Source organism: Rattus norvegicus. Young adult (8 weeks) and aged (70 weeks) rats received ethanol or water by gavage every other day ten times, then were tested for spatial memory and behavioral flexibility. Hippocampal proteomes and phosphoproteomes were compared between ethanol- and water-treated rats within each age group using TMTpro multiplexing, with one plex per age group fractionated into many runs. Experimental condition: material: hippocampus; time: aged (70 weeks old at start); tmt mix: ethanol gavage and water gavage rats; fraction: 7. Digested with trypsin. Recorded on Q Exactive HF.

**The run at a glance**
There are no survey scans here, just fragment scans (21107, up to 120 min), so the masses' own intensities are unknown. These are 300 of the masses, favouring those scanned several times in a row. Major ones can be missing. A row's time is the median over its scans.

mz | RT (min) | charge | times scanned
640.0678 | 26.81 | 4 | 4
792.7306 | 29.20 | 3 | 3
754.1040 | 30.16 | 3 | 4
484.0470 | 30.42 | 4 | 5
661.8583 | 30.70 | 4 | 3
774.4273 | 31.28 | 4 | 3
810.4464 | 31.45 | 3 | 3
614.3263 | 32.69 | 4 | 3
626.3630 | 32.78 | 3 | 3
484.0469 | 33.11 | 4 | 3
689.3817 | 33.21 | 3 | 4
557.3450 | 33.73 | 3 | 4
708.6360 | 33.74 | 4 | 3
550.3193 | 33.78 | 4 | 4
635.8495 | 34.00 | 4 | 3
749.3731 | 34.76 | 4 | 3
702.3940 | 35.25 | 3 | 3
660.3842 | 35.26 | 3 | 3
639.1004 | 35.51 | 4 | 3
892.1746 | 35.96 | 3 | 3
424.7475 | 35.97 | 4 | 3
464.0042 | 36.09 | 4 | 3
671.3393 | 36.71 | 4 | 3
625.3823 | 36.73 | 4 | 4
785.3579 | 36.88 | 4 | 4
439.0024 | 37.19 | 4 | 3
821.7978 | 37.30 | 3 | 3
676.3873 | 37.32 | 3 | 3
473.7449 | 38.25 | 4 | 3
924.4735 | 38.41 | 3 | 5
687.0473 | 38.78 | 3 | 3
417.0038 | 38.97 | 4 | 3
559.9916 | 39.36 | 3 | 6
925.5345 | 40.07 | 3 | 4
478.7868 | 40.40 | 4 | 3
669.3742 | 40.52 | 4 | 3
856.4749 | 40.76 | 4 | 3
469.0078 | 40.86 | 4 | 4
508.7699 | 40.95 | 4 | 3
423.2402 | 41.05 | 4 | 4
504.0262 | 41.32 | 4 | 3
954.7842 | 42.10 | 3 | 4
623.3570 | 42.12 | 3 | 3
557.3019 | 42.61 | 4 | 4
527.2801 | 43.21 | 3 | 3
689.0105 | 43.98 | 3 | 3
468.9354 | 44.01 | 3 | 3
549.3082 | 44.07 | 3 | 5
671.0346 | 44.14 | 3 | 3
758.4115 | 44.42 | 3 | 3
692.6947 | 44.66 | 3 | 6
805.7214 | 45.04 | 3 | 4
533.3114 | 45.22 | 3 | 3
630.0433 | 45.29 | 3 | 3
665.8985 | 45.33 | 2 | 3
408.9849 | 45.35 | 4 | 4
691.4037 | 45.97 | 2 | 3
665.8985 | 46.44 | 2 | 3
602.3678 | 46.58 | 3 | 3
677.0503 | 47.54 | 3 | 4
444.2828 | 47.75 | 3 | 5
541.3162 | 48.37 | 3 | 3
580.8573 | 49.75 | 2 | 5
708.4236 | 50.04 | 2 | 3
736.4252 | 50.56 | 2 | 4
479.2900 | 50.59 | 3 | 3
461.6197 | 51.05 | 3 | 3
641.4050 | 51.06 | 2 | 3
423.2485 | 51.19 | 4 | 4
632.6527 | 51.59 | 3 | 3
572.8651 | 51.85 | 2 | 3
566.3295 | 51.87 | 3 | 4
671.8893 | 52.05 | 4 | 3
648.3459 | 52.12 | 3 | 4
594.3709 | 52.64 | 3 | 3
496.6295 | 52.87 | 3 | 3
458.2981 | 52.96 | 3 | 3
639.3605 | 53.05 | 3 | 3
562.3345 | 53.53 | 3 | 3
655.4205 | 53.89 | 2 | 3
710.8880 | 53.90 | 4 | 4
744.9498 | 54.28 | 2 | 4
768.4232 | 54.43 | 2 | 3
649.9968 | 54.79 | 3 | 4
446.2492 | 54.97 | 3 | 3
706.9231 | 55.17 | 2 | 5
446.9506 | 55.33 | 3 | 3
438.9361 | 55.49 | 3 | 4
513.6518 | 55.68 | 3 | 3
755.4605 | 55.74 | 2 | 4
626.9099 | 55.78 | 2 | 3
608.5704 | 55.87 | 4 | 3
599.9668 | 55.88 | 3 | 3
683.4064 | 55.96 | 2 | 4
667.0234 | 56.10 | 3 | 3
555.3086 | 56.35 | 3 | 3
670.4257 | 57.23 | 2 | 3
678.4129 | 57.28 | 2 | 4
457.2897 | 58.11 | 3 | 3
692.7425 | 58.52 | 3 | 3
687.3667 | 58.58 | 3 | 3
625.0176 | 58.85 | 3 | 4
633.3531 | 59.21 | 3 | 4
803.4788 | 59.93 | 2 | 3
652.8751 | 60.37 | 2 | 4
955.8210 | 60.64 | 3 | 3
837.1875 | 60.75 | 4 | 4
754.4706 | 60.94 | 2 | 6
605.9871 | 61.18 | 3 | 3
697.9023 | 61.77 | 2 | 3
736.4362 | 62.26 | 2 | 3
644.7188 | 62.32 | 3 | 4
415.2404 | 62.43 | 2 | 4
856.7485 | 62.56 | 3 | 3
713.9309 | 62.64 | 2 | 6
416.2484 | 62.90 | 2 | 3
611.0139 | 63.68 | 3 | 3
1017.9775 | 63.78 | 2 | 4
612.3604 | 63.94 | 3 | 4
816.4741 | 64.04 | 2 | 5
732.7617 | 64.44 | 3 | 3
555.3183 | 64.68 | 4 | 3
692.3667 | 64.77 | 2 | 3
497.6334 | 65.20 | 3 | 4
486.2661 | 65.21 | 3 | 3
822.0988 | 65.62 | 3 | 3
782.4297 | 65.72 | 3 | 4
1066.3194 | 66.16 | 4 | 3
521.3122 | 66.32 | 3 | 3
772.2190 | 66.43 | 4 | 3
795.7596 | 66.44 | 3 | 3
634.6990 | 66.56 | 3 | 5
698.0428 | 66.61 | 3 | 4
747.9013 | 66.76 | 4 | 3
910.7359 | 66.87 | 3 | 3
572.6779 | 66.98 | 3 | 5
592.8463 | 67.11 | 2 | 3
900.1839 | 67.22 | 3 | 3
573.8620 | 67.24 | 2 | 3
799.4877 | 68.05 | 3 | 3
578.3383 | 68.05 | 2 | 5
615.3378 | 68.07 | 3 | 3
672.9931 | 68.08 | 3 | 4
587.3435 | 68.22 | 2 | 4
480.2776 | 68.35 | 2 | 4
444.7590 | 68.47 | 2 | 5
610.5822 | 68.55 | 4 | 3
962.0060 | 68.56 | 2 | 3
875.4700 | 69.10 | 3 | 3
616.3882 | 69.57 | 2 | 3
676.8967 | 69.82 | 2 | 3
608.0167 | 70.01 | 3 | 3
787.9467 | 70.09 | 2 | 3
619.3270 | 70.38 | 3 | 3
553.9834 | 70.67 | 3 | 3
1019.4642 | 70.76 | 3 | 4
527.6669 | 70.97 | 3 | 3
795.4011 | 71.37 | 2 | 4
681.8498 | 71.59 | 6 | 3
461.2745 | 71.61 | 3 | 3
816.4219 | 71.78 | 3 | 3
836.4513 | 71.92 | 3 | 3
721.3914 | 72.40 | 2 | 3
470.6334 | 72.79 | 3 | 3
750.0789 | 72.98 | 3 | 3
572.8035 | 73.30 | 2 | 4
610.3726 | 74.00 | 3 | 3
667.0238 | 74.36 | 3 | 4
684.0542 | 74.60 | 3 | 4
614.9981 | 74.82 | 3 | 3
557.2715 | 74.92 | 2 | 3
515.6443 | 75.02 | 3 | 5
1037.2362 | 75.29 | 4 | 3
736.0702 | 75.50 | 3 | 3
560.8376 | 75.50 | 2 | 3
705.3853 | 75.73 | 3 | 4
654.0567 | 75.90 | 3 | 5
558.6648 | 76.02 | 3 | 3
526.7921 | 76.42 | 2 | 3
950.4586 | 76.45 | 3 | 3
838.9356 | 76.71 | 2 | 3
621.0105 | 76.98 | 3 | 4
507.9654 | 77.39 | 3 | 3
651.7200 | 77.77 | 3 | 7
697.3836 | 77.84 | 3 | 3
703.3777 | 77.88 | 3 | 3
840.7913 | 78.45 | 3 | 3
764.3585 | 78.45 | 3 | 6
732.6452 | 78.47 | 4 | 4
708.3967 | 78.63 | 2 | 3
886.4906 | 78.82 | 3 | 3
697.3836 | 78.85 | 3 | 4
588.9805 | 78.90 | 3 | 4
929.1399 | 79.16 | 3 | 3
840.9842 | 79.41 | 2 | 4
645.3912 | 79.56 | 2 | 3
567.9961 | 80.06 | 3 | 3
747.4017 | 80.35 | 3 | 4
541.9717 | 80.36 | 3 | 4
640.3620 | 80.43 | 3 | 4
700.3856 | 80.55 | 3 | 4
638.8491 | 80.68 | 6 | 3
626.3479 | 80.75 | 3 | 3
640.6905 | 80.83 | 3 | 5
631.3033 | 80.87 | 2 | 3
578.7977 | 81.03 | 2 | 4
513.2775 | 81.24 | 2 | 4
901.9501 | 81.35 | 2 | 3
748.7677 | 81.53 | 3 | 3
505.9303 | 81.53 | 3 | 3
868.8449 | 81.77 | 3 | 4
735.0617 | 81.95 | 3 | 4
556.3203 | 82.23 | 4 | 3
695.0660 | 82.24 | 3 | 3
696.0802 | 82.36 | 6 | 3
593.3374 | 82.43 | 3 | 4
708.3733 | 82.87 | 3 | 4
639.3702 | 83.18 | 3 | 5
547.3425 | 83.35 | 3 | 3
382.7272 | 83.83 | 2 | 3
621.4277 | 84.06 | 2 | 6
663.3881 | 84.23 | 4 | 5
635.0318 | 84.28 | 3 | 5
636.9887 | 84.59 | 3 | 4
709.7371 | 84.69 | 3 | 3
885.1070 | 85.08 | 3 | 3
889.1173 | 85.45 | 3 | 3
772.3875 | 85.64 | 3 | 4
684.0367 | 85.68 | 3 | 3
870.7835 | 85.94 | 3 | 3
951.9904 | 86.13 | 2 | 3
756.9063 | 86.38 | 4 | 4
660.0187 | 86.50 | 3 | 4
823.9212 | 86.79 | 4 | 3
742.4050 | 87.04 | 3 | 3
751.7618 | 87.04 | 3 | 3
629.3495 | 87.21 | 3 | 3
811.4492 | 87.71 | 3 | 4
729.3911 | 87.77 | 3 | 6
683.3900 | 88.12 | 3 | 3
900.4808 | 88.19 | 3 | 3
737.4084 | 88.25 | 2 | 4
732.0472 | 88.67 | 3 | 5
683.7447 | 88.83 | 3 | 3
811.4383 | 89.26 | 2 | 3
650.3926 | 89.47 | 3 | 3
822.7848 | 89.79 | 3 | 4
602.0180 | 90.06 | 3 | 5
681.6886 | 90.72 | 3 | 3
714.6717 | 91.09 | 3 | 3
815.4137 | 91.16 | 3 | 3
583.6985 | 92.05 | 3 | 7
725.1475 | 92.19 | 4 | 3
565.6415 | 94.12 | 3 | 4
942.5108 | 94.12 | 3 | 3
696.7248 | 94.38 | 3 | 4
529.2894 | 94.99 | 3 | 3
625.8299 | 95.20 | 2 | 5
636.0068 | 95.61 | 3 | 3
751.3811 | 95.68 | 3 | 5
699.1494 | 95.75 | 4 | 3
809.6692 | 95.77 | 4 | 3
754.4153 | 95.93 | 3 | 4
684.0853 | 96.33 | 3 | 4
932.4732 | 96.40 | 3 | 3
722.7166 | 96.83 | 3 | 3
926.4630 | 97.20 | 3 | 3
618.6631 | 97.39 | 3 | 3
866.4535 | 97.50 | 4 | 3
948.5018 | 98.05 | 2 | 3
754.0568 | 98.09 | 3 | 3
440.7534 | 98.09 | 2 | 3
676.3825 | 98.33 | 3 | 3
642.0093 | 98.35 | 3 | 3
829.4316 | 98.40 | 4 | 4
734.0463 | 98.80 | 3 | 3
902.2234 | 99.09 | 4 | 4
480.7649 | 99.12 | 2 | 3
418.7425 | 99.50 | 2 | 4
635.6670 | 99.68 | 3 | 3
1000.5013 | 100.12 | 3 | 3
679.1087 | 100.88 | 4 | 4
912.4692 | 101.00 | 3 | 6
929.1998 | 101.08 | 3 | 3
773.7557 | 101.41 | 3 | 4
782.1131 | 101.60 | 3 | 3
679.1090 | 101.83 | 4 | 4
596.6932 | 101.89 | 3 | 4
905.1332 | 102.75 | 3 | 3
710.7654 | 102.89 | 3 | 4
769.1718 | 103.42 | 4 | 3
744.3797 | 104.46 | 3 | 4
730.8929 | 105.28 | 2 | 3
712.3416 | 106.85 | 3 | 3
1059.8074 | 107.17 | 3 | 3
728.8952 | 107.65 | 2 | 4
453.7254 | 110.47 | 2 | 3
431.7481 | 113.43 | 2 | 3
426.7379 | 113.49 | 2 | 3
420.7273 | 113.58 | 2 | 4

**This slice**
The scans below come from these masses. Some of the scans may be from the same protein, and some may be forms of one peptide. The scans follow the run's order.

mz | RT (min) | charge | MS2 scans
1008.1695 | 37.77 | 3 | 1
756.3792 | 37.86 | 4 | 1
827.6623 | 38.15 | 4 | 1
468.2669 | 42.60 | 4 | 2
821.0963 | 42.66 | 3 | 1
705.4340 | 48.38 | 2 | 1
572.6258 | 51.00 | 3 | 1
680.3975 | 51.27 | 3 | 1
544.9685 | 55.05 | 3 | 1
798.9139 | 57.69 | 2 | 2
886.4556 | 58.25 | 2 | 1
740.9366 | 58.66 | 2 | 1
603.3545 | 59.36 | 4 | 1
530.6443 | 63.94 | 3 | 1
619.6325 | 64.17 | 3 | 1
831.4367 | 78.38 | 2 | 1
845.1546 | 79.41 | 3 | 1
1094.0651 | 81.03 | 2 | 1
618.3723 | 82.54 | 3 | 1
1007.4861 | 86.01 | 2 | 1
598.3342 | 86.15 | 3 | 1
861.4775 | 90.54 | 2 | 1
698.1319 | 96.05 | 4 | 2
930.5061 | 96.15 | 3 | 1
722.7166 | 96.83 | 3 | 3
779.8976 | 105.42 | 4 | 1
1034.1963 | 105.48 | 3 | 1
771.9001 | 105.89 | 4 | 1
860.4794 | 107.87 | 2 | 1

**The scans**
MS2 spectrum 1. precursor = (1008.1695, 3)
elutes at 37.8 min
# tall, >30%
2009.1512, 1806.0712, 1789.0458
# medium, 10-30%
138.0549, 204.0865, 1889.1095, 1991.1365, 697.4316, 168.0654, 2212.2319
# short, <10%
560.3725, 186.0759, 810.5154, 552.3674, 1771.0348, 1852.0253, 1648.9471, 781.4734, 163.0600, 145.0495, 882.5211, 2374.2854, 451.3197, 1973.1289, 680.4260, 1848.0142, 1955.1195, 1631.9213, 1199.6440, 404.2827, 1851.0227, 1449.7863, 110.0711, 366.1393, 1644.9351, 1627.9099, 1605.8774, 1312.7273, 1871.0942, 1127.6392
Peak labels: 110.0711 = imm(H) | 138.0549 = HexNAc fragment | 168.0654 = HexNAc-2H2O | 186.0759 = HexNAc-H2O | 204.0865 = HexNAc | 366.1393 = HexHexNAc | 404.2827 = b1 | 451.3197 = y1 | 552.3674 = y2 | 560.3725 = b3 | 680.4260 = y3 | 697.4316 = b4 | 781.4734 = y4 | 810.5154 = b5 | 882.5211 = y5 | 1806.0712 = Y0 | 2009.1512 = Y1 | 2212.2319 = Y2 | 2374.2854 = Y3
Candidates:
#1 [TMTpro]-VGVHIN[Glycan:HexNAc2Hex5]TTQTK[TMTpro] | good

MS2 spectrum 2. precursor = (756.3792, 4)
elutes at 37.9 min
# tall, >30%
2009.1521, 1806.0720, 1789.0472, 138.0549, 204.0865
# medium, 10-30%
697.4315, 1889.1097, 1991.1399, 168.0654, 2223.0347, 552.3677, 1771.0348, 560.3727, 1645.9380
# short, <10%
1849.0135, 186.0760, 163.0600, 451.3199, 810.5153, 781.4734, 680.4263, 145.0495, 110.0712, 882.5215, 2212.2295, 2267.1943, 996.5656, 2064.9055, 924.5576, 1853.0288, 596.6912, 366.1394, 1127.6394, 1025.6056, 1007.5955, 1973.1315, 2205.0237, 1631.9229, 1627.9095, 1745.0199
Peak labels: 110.0712 = imm(H) | 138.0549 = HexNAc fragment | 168.0654 = HexNAc-2H2O | 186.0760 = HexNAc-H2O | 204.0865 = HexNAc | 366.1394 = HexHexNAc | 451.3199 = y1 | 552.3677 = y2 | 560.3727 = b3 | 680.4263 = y3 | 697.4315 = b4 | 781.4734 = y4 | 810.5153 = b5 | 882.5215 = y5 | 924.5576 = b6 | 996.5656 = y6 | 1007.5955 = b7-H2O | 1025.6056 = b7 | 1806.0720 = Y0 | 2009.1521 = Y1 | 2212.2295 = Y2
Candidates:
#1 [TMTpro]-VGVHIN[Glycan:HexNAc2Hex5]TTQTK[TMTpro] | good

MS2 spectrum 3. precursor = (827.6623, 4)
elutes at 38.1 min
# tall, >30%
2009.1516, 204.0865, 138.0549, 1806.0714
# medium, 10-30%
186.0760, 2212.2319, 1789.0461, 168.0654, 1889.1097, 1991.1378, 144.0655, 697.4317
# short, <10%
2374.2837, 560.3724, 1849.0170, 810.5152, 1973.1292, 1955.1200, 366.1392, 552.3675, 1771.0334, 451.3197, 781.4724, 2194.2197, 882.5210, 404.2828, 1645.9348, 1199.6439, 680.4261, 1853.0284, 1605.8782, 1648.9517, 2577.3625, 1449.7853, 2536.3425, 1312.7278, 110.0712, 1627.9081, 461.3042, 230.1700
Peak labels: 110.0712 = imm(H) | 138.0549 = HexNAc fragment | 144.0655 = HexNAc fragment | 168.0654 = HexNAc-2H2O | 186.0760 = HexNAc-H2O | 204.0865 = HexNAc | 366.1392 = HexHexNAc | 404.2828 = b1 | 451.3197 = y1 | 461.3042 = b2 | 552.3675 = y2 | 560.3724 = b3 | 680.4261 = y3 | 697.4317 = b4 | 781.4724 = y4 | 810.5152 = b5 | 882.5210 = y5 | 1806.0714 = Y0 | 2009.1516 = Y1 | 2212.2319 = Y2 | 2374.2837 = Y3 | 2536.3425 = Y4
Candidates:
#1 [TMTpro]-VGVHIN[Glycan:HexNAc5Hex3]TTQTK[TMTpro] | good

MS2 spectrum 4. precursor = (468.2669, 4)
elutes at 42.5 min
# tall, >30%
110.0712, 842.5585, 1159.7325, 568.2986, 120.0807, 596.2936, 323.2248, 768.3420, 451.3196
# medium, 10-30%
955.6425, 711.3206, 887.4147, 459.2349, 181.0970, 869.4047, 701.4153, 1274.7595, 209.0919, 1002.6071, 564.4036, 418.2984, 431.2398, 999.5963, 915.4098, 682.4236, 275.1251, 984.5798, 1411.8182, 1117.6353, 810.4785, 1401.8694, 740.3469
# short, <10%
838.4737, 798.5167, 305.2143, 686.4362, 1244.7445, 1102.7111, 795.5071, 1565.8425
Peak labels: none made
Candidates: unassigned

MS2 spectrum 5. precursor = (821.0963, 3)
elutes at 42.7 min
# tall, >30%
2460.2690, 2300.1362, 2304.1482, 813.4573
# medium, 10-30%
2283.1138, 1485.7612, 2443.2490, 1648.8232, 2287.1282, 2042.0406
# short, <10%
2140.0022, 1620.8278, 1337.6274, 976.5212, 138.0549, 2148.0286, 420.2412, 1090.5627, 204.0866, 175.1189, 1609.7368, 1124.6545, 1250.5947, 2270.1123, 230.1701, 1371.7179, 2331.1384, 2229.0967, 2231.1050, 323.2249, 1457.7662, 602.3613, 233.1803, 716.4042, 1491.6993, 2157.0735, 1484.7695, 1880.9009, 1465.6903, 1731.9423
Peak labels: 175.1189 = y1 | 420.2412 = b1 | 602.3613 = y6 | 716.4042 = y7 | 813.4573 = y8 | 976.5212 = y9 | 1090.5627 = y10 | 1124.6545 = b5 | 1250.5947 = y11 | 1337.6274 = y12 | 1371.7179 = b7 | 1457.7662 = a8 | 1465.6903 = y13 | 1485.7612 = b8 | 1609.7368 = y15 | 1620.8278 = a9 | 1648.8232 = b9 | 2042.0406 = y16
Candidates:
#1 [TMTpro]-DK[TMTpro]GSQSC[Carbamidomethyl]NYPNGGLLSR | firm

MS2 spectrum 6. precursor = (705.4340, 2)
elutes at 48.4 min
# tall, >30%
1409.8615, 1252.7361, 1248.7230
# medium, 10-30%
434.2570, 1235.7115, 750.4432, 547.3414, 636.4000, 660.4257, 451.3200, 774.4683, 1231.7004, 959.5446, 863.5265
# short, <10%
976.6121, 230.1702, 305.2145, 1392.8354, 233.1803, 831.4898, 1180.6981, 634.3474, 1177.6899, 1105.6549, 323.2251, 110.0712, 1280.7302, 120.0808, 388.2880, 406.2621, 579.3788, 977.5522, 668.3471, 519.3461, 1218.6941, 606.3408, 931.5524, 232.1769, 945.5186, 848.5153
Peak labels: 305.2145 = intact tag | 406.2621 = a1 | 434.2570 = b1 | 451.3200 = y1 | 519.3461 = a2 | 547.3414 = b2 | 579.3788 = y2 | 636.4000 = y3 | 660.4257 = b3 | 750.4432 = y4 | 774.4683 = b4 | 831.4898 = b5 | 863.5265 = y5 | 931.5524 = a6 | 959.5446 = b6 | 976.6121 = y6 | 1409.8615 = prec
Candidates:
#1 [TMTpro]-ELLNGQK[TMTpro] | firm

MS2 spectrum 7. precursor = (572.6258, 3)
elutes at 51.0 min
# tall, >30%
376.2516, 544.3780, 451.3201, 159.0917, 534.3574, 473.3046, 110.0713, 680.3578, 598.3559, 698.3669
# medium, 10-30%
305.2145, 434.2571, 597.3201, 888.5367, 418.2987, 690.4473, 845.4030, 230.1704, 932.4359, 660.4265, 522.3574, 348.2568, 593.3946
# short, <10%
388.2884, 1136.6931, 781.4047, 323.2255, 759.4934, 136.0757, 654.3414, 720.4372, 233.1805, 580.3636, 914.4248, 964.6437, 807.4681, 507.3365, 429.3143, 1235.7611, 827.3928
Peak labels: 136.0757 = imm(Y) | 159.0917 = imm(W) | 305.2145 = intact tag | 434.2571 = b1 | 451.3201 = y1 | 534.3574 = y2-CH4SO | 597.3201 = b2 | 598.3559 = y2 | 680.3578 = b3-H2O | 698.3669 = b3 | 720.4372 = y3-CH4SO | 781.4047 = b4-CH4SO | 807.4681 = y4-CH4SO | 827.3928 = b4-H2O | 845.4030 = b4 | 914.4248 = b5-H2O | 932.4359 = b5
Candidates:
#1 [TMTpro]-EYTM[Oxidation]SWM[Oxidation]K[TMTpro] | firm

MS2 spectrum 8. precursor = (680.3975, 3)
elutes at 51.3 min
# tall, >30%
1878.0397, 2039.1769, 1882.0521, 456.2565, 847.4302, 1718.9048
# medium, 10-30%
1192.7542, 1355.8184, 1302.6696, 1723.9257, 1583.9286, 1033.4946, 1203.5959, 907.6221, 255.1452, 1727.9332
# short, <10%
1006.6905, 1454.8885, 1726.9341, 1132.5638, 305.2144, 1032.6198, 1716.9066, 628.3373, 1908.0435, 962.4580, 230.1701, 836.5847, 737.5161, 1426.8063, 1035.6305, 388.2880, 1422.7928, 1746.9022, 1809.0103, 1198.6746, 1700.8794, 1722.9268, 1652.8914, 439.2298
Peak labels: 255.1452 = y2-NH3 | 305.2144 = intact tag | 439.2298 = y4-NH3 | 456.2565 = y4 | 737.5161 = b1 | 836.5847 = b2 | 847.4302 = y7 | 907.6221 = b3 | 962.4580 = y8 | 1006.6905 = b4 | 1033.4946 = y9 | 1132.5638 = y10 | 1192.7542 = b6 | 1203.5959 = y11 | 1302.6696 = y12 | 1355.8184 = b7 | 1454.8885 = b8 | 1583.9286 = b9 | 2039.1769 = prec
Candidates:
#1 [TMTpro]-K[TMTpro]VAVADYVEPSPR | firm

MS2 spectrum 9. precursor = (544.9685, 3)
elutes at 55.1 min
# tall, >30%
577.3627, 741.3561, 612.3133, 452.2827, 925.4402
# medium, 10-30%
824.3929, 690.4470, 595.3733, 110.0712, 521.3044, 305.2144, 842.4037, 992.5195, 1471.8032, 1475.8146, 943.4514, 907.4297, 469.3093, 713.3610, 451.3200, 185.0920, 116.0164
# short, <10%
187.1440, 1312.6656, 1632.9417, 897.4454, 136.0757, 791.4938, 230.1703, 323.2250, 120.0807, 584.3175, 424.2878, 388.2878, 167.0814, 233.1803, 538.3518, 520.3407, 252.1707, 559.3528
Peak labels: none made
Candidates: unknown

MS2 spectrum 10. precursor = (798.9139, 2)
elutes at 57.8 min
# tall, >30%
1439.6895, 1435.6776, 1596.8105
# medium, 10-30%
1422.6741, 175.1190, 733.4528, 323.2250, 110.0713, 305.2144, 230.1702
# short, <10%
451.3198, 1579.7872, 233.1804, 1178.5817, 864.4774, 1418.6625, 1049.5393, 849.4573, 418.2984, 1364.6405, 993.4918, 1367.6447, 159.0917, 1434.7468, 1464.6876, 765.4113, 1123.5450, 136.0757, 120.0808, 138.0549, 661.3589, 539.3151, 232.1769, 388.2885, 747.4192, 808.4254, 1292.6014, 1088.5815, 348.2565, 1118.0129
Peak labels: 120.0808 = imm(F) | 159.0917 = imm(W) | 175.1190 = y1 | 305.2144 = intact tag | 661.3589 = b4 | 808.4254 = b5 | 993.4918 = y8 | 1123.5450 = b8 | 1292.6014 = b9-NH3 | 1596.8105 = prec
Candidates:
#1 [TMTpro]-GNQGFSNNWLR | good
Likely interfering peptide: [TMTpro]-LEAENNLAVYR, 2+, precursor 798.44. Ions: 747.4192 = b4 | 849.4573 = y7 | 1049.5393 = y9 | 1178.5817 = y10

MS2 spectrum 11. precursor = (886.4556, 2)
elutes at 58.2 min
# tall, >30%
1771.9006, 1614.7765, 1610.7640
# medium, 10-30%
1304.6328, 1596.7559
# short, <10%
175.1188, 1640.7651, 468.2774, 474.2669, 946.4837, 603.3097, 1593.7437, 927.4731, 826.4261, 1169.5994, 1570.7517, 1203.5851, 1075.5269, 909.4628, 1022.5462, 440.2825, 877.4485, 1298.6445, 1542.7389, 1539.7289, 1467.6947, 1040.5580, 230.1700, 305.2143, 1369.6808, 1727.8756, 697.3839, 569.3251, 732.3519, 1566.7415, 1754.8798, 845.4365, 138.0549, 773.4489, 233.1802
Peak labels: 175.1188 = y1 | 305.2143 = intact tag | 440.2825 = a1 | 468.2774 = b1 | 474.2669 = y4 | 569.3251 = b2 | 603.3097 = y5 | 697.3839 = b3 | 732.3519 = y6 | 826.4261 = b4 | 845.4365 = y7 | 877.4485 = prec-H2O^2+ | 909.4628 = b5-H2O | 927.4731 = b5 | 946.4837 = y8 | 1022.5462 = b6-H2O | 1040.5580 = b6 | 1075.5269 = y9 | 1169.5994 = b7 | 1203.5851 = y10 | 1298.6445 = b8 | 1304.6328 = y11 | 1369.6808 = b9 | 1771.9006 = prec
Candidates:
#1 [TMTpro]-YTQETIEEAVER | firm

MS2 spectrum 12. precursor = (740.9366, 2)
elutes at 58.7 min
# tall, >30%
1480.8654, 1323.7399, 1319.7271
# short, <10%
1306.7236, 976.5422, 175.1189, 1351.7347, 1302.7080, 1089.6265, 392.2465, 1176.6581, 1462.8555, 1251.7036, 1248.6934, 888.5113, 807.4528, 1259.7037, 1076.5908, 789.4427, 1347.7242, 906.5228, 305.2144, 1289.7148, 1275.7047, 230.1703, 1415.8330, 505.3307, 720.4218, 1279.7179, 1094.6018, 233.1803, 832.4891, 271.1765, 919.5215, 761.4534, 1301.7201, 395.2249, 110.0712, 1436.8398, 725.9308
Peak labels: 175.1189 = y1 | 271.1765 = y2-NH3 | 305.2144 = intact tag | 392.2465 = b1 | 505.3307 = b2 | 720.4218 = b5 | 761.4534 = y7 | 789.4427 = b6-H2O | 807.4528 = b6 | 832.4891 = y8 | 888.5113 = b7-H2O | 906.5228 = b7 | 919.5215 = y9 | 976.5422 = y10 | 1076.5908 = b9-H2O | 1089.6265 = y11 | 1094.6018 = b9 | 1480.8654 = prec
Candidates:
#1 [TMTpro]-SIGSASVSTVLR | good

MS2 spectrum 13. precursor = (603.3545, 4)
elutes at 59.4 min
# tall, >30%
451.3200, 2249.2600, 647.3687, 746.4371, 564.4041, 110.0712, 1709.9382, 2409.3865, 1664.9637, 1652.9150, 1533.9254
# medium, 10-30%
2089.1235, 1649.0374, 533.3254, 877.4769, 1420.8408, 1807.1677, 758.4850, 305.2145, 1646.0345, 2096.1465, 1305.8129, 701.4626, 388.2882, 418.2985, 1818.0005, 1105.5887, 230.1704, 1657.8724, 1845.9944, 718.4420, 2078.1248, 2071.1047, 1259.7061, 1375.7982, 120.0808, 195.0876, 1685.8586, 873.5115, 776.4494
Peak labels: 110.0712 = imm(H) | 195.0876 = int(GH) | 305.2145 = intact tag | 418.2985 = b1 | 451.3200 = y1 | 533.3254 = b2 | 564.4041 = y2 | 647.3687 = b3 | 701.4626 = y3 | 718.4420 = a4 | 746.4371 = b4 | 758.4850 = y4 | 776.4494 = int(LDK[TMTpro]D) | 873.5115 = y5 | 877.4769 = b5 | 1105.5887 = b7 | 1305.8129 = y6 | 1420.8408 = y7 | 1533.9254 = y8 | 1652.9150 = b9 | 1664.9637 = y9 | 1709.9382 = b10
Candidates:
#1 [TMTpro]-LDNVMLDK[TMTpro]DGHIK[TMTpro] | firm

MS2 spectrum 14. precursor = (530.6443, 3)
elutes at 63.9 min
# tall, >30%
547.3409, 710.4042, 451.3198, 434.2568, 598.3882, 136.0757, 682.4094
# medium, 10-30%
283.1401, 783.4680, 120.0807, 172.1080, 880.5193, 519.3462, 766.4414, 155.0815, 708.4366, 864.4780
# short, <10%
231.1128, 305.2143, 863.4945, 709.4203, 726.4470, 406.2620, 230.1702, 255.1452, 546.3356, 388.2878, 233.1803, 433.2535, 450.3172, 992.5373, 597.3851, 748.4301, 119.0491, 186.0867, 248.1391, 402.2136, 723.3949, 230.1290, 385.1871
Peak labels: 120.0807 = imm(F) | 136.0757 = imm(Y) | 155.0815 = int(PG) | 186.0867 = int(GQ) | 283.1401 = int(PGQ) | 305.2143 = intact tag | 406.2620 = a1 | 434.2568 = b1 | 451.3198 = y1 | 519.3462 = a2 | 547.3409 = b2 | 598.3882 = y2 | 682.4094 = a3 | 708.4366 = y3-H2O | 709.4203 = y3-NH3 | 710.4042 = b3 | 726.4470 = y3 | 766.4414 = y4-NH3 | 783.4680 = y4 | 863.4945 = y5-NH3 | 864.4780 = b5 | 880.5193 = y5 | 992.5373 = b6
Candidates:
#1 [TMTpro]-ELYPGQFK[TMTpro] | firm

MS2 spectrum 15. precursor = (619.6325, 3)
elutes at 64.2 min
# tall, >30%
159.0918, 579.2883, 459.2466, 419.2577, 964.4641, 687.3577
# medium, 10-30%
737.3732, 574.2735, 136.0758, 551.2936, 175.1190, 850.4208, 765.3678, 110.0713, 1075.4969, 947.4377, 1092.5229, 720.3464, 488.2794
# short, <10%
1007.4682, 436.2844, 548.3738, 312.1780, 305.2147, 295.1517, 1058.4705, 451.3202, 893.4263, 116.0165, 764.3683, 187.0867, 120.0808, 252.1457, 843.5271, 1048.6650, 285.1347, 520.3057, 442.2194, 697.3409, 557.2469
Peak labels: 110.0713 = imm(H) | 120.0808 = imm(F) | 136.0758 = imm(Y) | 159.0918 = imm(W) | 175.1190 = y1 | 285.1347 = int(FH) | 295.1517 = y2-NH3 | 305.2147 = intact tag | 312.1780 = y2 | 419.2577 = b1 | 442.2194 = y3-NH3 | 459.2466 = y3 | 551.2936 = a2 | 557.2469 = y4-NH3 | 574.2735 = y4 | 579.2883 = b2 | 687.3577 = y5 | 737.3732 = a3 | 765.3678 = b3 | 850.4208 = y6 | 893.4263 = b4 | 947.4377 = y7-NH3 | 964.4641 = y7 | 1007.4682 = b5 | 1075.4969 = y8-NH3 | 1092.5229 = y8
Candidates:
#1 [TMTpro]-NC[Carbamidomethyl]WQNYLDFHR | firm

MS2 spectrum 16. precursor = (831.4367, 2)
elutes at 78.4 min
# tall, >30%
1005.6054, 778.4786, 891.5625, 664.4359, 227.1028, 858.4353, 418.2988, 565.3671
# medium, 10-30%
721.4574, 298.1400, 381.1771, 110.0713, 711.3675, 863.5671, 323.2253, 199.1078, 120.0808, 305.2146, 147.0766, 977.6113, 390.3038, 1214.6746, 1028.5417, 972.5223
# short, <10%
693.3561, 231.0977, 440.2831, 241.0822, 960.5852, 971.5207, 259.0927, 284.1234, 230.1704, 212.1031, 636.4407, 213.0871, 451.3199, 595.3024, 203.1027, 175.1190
Peak labels: none made
Candidates: unassigned

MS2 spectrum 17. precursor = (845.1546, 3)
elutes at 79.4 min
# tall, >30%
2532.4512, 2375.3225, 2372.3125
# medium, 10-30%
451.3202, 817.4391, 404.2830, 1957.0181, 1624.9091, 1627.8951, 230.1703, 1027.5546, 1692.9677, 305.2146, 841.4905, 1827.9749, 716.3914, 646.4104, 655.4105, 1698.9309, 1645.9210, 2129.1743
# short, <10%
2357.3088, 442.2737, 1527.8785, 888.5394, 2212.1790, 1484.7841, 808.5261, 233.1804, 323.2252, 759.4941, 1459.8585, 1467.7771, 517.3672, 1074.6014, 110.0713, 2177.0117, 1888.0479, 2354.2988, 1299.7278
Peak labels: 305.2146 = intact tag | 404.2830 = b1 | 451.3202 = y1 | 517.3672 = b2 | 646.4104 = b3 | 655.4105 = y3 | 759.4941 = b4 | 841.4905 = y4 | 888.5394 = b5 | 1027.5546 = y6 | 1074.6014 = b7 | 1459.8585 = y7 | 1645.9210 = y9 | 1692.9677 = b10 | 1888.0479 = y11
Candidates:
#1 [TMTpro]-VLELEGEK[TMTpro]GEWGFK[TMTpro] | firm

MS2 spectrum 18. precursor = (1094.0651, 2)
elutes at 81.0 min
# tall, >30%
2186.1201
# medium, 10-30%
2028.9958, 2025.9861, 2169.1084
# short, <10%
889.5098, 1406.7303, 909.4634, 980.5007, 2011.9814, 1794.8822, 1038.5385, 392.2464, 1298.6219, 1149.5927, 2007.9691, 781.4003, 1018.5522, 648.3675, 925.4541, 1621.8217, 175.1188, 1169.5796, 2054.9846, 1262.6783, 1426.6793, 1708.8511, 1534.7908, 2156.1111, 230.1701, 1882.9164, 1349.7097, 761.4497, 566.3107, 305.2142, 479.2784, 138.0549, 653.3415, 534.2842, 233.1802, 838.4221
Peak labels: 175.1188 = y1 | 305.2142 = intact tag | 392.2464 = b1 | 479.2784 = b2 | 566.3107 = b3 | 648.3675 = y6 | 653.3415 = b4 | 761.4497 = y7 | 781.4003 = b5 | 838.4221 = b6 | 889.5098 = y8 | 925.4541 = b7 | 1018.5522 = y9 | 1038.5385 = b8 | 1149.5927 = y10 | 1169.5796 = b9 | 1262.6783 = y11 | 1298.6219 = b10 | 1349.7097 = y12 | 1406.7303 = y13 | 1426.6793 = b11 | 1534.7908 = y14 | 1621.8217 = y15 | 1708.8511 = y16 | 1794.8822 = b15-H2O
Candidates:
#1 [TMTpro]-SSSSQGSLMEQISSVVTR | firm

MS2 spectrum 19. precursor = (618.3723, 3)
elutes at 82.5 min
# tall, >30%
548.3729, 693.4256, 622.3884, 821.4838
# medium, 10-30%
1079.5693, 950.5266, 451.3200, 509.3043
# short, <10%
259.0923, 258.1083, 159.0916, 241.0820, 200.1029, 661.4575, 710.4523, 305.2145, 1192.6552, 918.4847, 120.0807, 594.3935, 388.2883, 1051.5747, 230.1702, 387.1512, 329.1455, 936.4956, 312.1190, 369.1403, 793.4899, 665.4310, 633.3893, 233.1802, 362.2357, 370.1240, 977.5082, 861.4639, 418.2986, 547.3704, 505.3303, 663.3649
Peak labels: 120.0807 = imm(F) | 200.1029 = int(AQ) | 241.0820 = int(EE-H2O) | 258.1083 = int(QE) | 259.0923 = int(EE) | 305.2145 = intact tag | 329.1455 = int(AQE) | 362.2357 = b1 | 369.1403 = int(QEE-H2O) | 387.1512 = int(QEE) | 451.3200 = y1 | 509.3043 = b2 | 548.3729 = y2 | 594.3935 = a3 | 622.3884 = b3 | 661.4575 = y3 | 665.4310 = a4 | 693.4256 = b4 | 793.4899 = a5 | 821.4838 = b5 | 950.5266 = b6 | 1051.5747 = a7 | 1079.5693 = b7 | 1192.6552 = b8
Candidates:
#1 [TMTpro]-GFLAQEELLPK[TMTpro] | firm

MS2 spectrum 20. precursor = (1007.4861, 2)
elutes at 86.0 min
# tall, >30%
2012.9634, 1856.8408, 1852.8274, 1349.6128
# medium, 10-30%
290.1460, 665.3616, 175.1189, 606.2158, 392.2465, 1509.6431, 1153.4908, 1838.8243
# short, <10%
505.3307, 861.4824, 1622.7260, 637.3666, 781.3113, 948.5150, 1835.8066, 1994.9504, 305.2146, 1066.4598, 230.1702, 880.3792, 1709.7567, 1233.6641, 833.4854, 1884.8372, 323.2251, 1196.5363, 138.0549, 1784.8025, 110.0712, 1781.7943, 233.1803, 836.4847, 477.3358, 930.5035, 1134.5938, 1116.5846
Peak labels: 175.1189 = y1 | 290.1460 = y2 | 305.2146 = intact tag | 392.2465 = b1 | 477.3358 = a2 | 505.3307 = b2 | 606.2158 = y4-NH3 | 637.3666 = a3 | 665.3616 = b3 | 781.3113 = y6 | 833.4854 = a5 | 861.4824 = b5 | 880.3792 = y7 | 930.5035 = b6-H2O | 948.5150 = b6 | 1066.4598 = y8 | 1116.5846 = b7-H2O | 1134.5938 = b7 | 1153.4908 = y9 | 1233.6641 = b8 | 1349.6128 = y11 | 1509.6431 = y12 | 1622.7260 = y13
Candidates:
#1 [TMTpro]-SLC[Carbamidomethyl]PVSWVSAW[Dioxidation]DDR | good

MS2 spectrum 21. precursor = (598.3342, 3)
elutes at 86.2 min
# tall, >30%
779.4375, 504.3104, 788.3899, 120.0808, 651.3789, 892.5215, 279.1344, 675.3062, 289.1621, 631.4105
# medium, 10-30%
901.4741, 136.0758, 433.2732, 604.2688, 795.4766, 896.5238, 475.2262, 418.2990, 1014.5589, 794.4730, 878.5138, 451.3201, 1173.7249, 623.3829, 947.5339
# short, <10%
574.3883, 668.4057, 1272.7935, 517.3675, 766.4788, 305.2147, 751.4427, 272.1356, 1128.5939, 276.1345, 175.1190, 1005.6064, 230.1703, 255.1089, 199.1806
Peak labels: 120.0808 = imm(F) | 175.1190 = y1 | 272.1356 = y2-NH3 | 276.1345 = int(FQ) | 289.1621 = y2 | 305.2147 = intact tag | 433.2732 = b1 | 475.2262 = y4 | 504.3104 = b2 | 604.2688 = y5 | 623.3829 = a3 | 651.3789 = b3 | 675.3062 = y6 | 751.4427 = a4 | 779.4375 = b4 | 788.3899 = y7 | 892.5215 = b5 | 901.4741 = y8 | 1005.6064 = b6 | 1014.5589 = y9
Candidates:
#1 [TMTpro]-QAFQLILAEADNR | firm

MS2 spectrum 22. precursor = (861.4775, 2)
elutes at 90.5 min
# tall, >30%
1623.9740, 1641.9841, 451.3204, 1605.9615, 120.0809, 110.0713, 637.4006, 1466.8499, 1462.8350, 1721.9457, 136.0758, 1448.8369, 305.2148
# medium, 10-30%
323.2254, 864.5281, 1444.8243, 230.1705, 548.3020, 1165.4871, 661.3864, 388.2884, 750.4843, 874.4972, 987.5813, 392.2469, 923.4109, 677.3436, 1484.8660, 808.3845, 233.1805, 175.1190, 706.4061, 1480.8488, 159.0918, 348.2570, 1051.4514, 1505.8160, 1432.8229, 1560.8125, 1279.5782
Peak labels: 159.0918 = imm(W) | 305.2148 = intact tag | 392.2469 = b1 | 451.3204 = y1 | 548.3020 = b3-H3PO4 | 637.4006 = y2 | 661.3864 = b4-H3PO4 | 750.4843 = y3 | 864.5281 = y4 | 874.4972 = b6-H3PO4 | 987.5813 = b7-H3PO4 | 1721.9457 = prec
Candidates:
#1 [TMTpro]-SSS[Phospho]LVNLWK[TMTpro] | fair
#2 [TMTpro]-SS[Phospho]SLVNLWK[TMTpro] | speculative

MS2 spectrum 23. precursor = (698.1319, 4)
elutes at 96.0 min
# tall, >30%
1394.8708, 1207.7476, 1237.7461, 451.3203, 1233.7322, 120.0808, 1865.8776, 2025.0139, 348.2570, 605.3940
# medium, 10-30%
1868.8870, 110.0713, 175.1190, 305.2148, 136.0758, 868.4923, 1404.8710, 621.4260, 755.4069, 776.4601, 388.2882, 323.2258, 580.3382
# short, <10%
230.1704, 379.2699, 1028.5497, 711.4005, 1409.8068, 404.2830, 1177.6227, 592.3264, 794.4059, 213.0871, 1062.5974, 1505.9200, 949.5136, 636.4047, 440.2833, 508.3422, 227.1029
Peak labels: 120.0808 = imm(F) | 136.0758 = imm(Y) | 305.2148 = intact tag | 348.2570 = a1 | 451.3203 = y1 | 621.4260 = y3 | 711.4005 = b4
Candidates:
#1 [TMTpro]-ASTFC[Carbamidomethyl]GTPDYIAPEILQGLK[TMTpro] | tentative

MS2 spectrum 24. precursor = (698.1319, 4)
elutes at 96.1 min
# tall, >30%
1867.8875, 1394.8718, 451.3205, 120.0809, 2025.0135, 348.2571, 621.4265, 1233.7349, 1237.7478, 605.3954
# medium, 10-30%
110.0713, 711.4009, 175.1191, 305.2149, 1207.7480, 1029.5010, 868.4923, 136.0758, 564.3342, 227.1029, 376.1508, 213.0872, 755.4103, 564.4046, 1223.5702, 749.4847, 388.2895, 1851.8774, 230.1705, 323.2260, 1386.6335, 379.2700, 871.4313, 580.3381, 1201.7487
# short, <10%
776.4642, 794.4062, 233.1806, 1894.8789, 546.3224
Peak labels: 120.0809 = imm(F) | 136.0758 = imm(Y) | 305.2149 = intact tag | 348.2571 = a1 | 376.1508 = int(PDY) | 451.3205 = y1 | 546.3224 = b3-H2O | 564.3342 = b3 | 564.4046 = y2 | 621.4265 = y3 | 711.4009 = b4 | 749.4847 = y4 | 871.4313 = b5 | 1029.5010 = b7 | 1201.7487 = y8 | 1223.5702 = b9-H2O | 1386.6335 = b10-H2O
Candidates:
#1 [TMTpro]-ASTFC[Carbamidomethyl]GTPDYIAPEILQGLK[TMTpro] | good

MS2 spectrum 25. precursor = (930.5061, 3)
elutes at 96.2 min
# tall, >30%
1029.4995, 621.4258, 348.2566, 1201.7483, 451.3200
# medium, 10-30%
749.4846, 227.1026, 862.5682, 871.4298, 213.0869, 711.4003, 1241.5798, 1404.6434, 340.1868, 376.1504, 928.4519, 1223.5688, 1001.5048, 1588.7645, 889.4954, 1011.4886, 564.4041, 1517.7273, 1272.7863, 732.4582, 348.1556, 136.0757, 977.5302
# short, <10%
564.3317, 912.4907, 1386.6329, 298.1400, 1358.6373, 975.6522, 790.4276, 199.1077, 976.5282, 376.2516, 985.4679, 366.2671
The same neutral mass as scan 24, in a different charge state and at about the same time. Recurring here: that scan's b4, b5, b7, y1, y2, y3, y4 and y8.
Peak labels: 136.0757 = imm(Y) | 199.1077 = int(TP) | 213.0869 = int(PD) | 227.1026 = int(PE) | 298.1400 = int(APE) | 340.1868 = int(PEI) | 348.2566 = a1 | 376.1504 = int(PDY) | 376.2516 = b1 | 451.3200 = y1 | 564.3317 = b3 | 564.4041 = y2 | 621.4258 = y3 | 711.4003 = b4 | 732.4582 = y4-NH3 | 749.4846 = y4 | 862.5682 = y5 | 871.4298 = b5 | 928.4519 = b6 | 975.6522 = y6 | 1001.5048 = a7 | 1011.4886 = b7-H2O | 1029.4995 = b7 | 1201.7483 = y8 | 1223.5688 = b9-H2O | 1241.5798 = b9 | 1272.7863 = y9 | 1386.6329 = b10-H2O | 1404.6434 = b10 | 1517.7273 = b11 | 1588.7645 = b12
Candidates:
#1 [TMTpro]-ASTFC[Carbamidomethyl]GTPDYIAPEILQGLK[TMTpro] | firm

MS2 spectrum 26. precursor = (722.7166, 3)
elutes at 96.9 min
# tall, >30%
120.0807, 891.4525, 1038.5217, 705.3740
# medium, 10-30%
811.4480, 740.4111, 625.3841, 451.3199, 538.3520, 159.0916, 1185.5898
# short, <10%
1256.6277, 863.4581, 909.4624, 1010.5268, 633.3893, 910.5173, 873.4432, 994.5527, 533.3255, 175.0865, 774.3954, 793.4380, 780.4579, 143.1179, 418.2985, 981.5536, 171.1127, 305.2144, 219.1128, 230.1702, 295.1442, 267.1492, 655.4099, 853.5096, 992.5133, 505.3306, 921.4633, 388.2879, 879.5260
Peak labels: 120.0807 = imm(F) | 143.1179 = int(AV-CO) | 159.0916 = imm(W) | 171.1127 = int(AV) | 219.1128 = int(FA) | 267.1492 = int(FF-CO) | 295.1442 = int(FF) | 305.2144 = intact tag | 418.2985 = b1 | 451.3199 = y1 | 505.3306 = a2 | 533.3255 = b2 | 538.3520 = y2 | 625.3841 = y3 | 705.3740 = b4 | 740.4111 = y4 | 793.4380 = y5-H2O | 811.4480 = y5 | 863.4581 = a5 | 873.4432 = b5-H2O | 891.4525 = b5 | 910.5173 = y6 | 981.5536 = y7 | 1010.5268 = a6 | 1038.5217 = b6 | 1185.5898 = b7 | 1256.6277 = b8
Candidates:
#1 [TMTpro]-IDGDWFFAVADSSK[TMTpro] | firm

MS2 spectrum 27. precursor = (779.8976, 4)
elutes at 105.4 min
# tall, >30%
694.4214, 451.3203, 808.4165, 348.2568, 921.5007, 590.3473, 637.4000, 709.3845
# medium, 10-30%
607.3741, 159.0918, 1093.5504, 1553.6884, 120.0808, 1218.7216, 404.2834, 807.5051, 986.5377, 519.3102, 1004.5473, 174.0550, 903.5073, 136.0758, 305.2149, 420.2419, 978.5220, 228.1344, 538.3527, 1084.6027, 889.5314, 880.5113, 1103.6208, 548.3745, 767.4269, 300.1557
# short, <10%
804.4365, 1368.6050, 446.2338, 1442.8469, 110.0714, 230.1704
Peak labels: 159.0918 = imm(W) | 300.1557 = int(LAD) | 305.2149 = intact tag | 420.2419 = b1 | 451.3203 = y1 | 519.3102 = b2 | 590.3473 = b3 | 637.4000 = y2 | 694.4214 = y3 | 807.5051 = y4 | 808.4165 = b4 | 921.5007 = b5 | 978.5220 = b6 | 1093.5504 = b7 | 1368.6050 = b9 | 1553.6884 = b11
Candidates:
#1 [TMTpro]-DVAW[Dioxidation]LGDC[Carbamidomethyl]DQGC[Carbamidomethyl]LALADLLGWK[TMTpro] | good

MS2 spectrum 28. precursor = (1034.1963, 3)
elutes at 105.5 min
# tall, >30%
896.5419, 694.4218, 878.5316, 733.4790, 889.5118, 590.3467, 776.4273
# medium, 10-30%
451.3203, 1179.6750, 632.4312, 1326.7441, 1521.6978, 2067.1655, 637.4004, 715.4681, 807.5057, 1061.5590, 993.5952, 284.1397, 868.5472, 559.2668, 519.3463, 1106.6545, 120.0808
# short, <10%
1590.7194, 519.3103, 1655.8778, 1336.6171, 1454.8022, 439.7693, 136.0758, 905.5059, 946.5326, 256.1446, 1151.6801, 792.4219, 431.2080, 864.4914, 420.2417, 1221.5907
Peak labels: none made
Candidates: no confident match

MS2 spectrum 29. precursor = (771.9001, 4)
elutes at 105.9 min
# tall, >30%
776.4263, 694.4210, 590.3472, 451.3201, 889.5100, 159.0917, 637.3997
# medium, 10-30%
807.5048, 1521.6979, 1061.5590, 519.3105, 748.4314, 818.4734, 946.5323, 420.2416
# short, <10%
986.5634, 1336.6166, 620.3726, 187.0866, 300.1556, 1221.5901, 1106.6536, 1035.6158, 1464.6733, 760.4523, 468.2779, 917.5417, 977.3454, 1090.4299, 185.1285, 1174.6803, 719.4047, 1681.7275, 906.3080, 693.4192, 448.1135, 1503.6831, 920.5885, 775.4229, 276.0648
Compared with scan 27, the neutral mass is about 31.99 Da lighter. Recurring here: scan 27's b1, b2, b3, y1, y2, y3 and y4. Moved by the same mass: scan 27's b4 to 776.4263, b5 to 889.5100, b6 to 946.5323, b7 to 1061.5590, b9 to 1336.6166.
Peak labels: 159.0917 = imm(W) | 185.1285 = int(LA) | 276.0648 = int(DC[Carbamidomethyl]) | 300.1556 = int(LAD) | 420.2416 = b1 | 448.1135 = int(GDC[Carbamidomethyl]D) | 451.3201 = y1 | 519.3105 = b2 | 590.3472 = b3 | 620.3726 = y2-NH3 | 637.3997 = y2 | 694.4210 = y3 | 748.4314 = a4 | 776.4263 = b4 | 807.5048 = y4 | 889.5100 = b5 | 920.5885 = y5 | 946.5323 = b6 | 1035.6158 = y6 | 1061.5590 = b7 | 1106.6536 = y7 | 1221.5901 = b8 | 1336.6166 = b9 | 1464.6733 = b10 | 1503.6831 = b11-H2O | 1521.6979 = b11 | 1681.7275 = b12
Candidates:
#1 [TMTpro]-DVAWLGDC[Carbamidomethyl]DQGC[Carbamidomethyl]LALADLLGWK[TMTpro] | firm

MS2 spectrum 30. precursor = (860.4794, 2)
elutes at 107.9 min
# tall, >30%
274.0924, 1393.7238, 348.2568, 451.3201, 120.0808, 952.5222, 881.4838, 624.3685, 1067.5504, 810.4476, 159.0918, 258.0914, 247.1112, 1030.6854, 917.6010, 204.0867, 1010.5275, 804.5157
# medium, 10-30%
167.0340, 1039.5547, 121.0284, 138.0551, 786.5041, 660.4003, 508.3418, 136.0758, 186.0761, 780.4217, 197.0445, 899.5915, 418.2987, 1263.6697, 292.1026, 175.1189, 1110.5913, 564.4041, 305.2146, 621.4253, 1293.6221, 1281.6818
Peak labels: 159.0918 = imm(W) | 247.1112 = y2 | 305.2146 = intact tag | 418.2987 = b1 | 786.5041 = b5-H2O | 804.5157 = b5 | 899.5915 = b6-H2O | 917.6010 = b6 | 1030.6854 = b7
Candidates:
#1 [TMTpro]-LATLTLLWPC[Carbamidomethyl]PM | fair

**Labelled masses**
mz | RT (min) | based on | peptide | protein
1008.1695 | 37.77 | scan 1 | [TMTpro]-VGVHIN[Glycan:HexNAc2Hex5]TTQTK[TMTpro] | Cntnap2
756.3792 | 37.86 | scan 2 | [TMTpro]-VGVHIN[Glycan:HexNAc2Hex5]TTQTK[TMTpro] | Cntnap2
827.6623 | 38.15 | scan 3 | [TMTpro]-VGVHIN[Glycan:HexNAc5Hex3]TTQTK[TMTpro] | Cntnap2
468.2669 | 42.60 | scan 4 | unknown | -
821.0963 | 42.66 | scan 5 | [TMTpro]-DK[TMTpro]GSQSC[Carbamidomethyl]NYPNGGLLSR | Miga1
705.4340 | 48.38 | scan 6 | [TMTpro]-ELLNGQK[TMTpro] | Gpd1l
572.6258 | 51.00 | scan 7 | [TMTpro]-EYTM[Oxidation]SWM[Oxidation]K[TMTpro] | Sirt2
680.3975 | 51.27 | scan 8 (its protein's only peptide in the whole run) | [TMTpro]-K[TMTpro]VAVADYVEPSPR | Txnrd2 (rests on one peptide)
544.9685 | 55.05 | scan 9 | unknown | -
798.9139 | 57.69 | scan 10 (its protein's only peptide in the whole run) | [TMTpro]-GNQGFSNNWLR | Crtac1 (rests on one peptide)
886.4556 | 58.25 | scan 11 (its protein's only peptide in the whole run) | [TMTpro]-YTQETIEEAVER | Vwa5a (rests on one peptide)
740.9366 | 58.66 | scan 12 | [TMTpro]-SIGSASVSTVLR | Nptn
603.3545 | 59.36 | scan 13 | [TMTpro]-LDNVMLDK[TMTpro]DGHIK[TMTpro] | Prkcd
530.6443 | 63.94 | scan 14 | [TMTpro]-ELYPGQFK[TMTpro] | Sirt2
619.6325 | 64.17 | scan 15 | [TMTpro]-NC[Carbamidomethyl]WQNYLDFHR | Cox6b1
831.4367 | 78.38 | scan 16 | unknown | -
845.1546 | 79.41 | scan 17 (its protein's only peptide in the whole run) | [TMTpro]-VLELEGEK[TMTpro]GEWGFK[TMTpro] | Cops2 (rests on one peptide)
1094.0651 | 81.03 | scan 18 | [TMTpro]-SSSSQGSLMEQISSVVTR | Grm5
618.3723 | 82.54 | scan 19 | [TMTpro]-GFLAQEELLPK[TMTpro] | Nf2
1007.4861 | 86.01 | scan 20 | [TMTpro]-SLC[Carbamidomethyl]PVSWVSAW[Dioxidation]DDR | Cox6b1
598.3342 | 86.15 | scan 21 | [TMTpro]-QAFQLILAEADNR | Miga1
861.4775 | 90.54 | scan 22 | [TMTpro]-SSS[Phospho]LVNLWK[TMTpro] (site uncertain) | Grm5
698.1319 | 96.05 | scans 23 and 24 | [TMTpro]-ASTFC[Carbamidomethyl]GTPDYIAPEILQGLK[TMTpro] | Prkcd
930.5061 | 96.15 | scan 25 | [TMTpro]-ASTFC[Carbamidomethyl]GTPDYIAPEILQGLK[TMTpro] | Prkcd
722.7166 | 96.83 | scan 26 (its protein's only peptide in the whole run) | [TMTpro]-IDGDWFFAVADSSK[TMTpro] | Lgi3 (rests on one peptide)
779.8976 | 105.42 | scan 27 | [TMTpro]-DVAW[Dioxidation]LGDC[Carbamidomethyl]DQGC[Carbamidomethyl]LALADLLGWK[TMTpro] | Sirt2
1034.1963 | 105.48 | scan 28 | unknown | -
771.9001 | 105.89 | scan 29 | [TMTpro]-DVAWLGDC[Carbamidomethyl]DQGC[Carbamidomethyl]LALADLLGWK[TMTpro] | Sirt2
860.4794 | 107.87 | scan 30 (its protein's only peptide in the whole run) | [TMTpro]-LATLTLLWPC[Carbamidomethyl]PM (uncertain) | Dhx30, if the peptide is right (rests on one peptide)

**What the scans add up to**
- Scans 5 and 21: 2 peptides of Mitoguardin 1 (Miga1, A0A0G2K2T2). These scans cover residues 112-128 and 361-373 of its 601 residues.
- Scans 7, 14, 27 and 29: 3 peptides of NAD-dependent protein deacetylase sirtuin-2 (Sirt2, Q5RJQ4). These scans cover residues 100-107, 166-173 and 280-301 of its 350 residues.
- Scans 13, 24 and 25: 2 peptides of Protein kinase C delta type (Prkcd, P09215). These scans cover residues 474-486 and 503-522 of its 673 residues. Scan 23 may belong here too.
- Scans 15 and 20: 2 peptides of Cytochrome c oxidase subunit 6B1 (Cox6b1, A6JA04). These scans cover residues 29-39 and 63-76 of its 85 residues.
- Scans 18 and 22: 2 peptides of Metabotropic glutamate receptor 5 (Grm5, P31424). These scans cover residues 858-866 and 1046-1063 of its 1203 residues.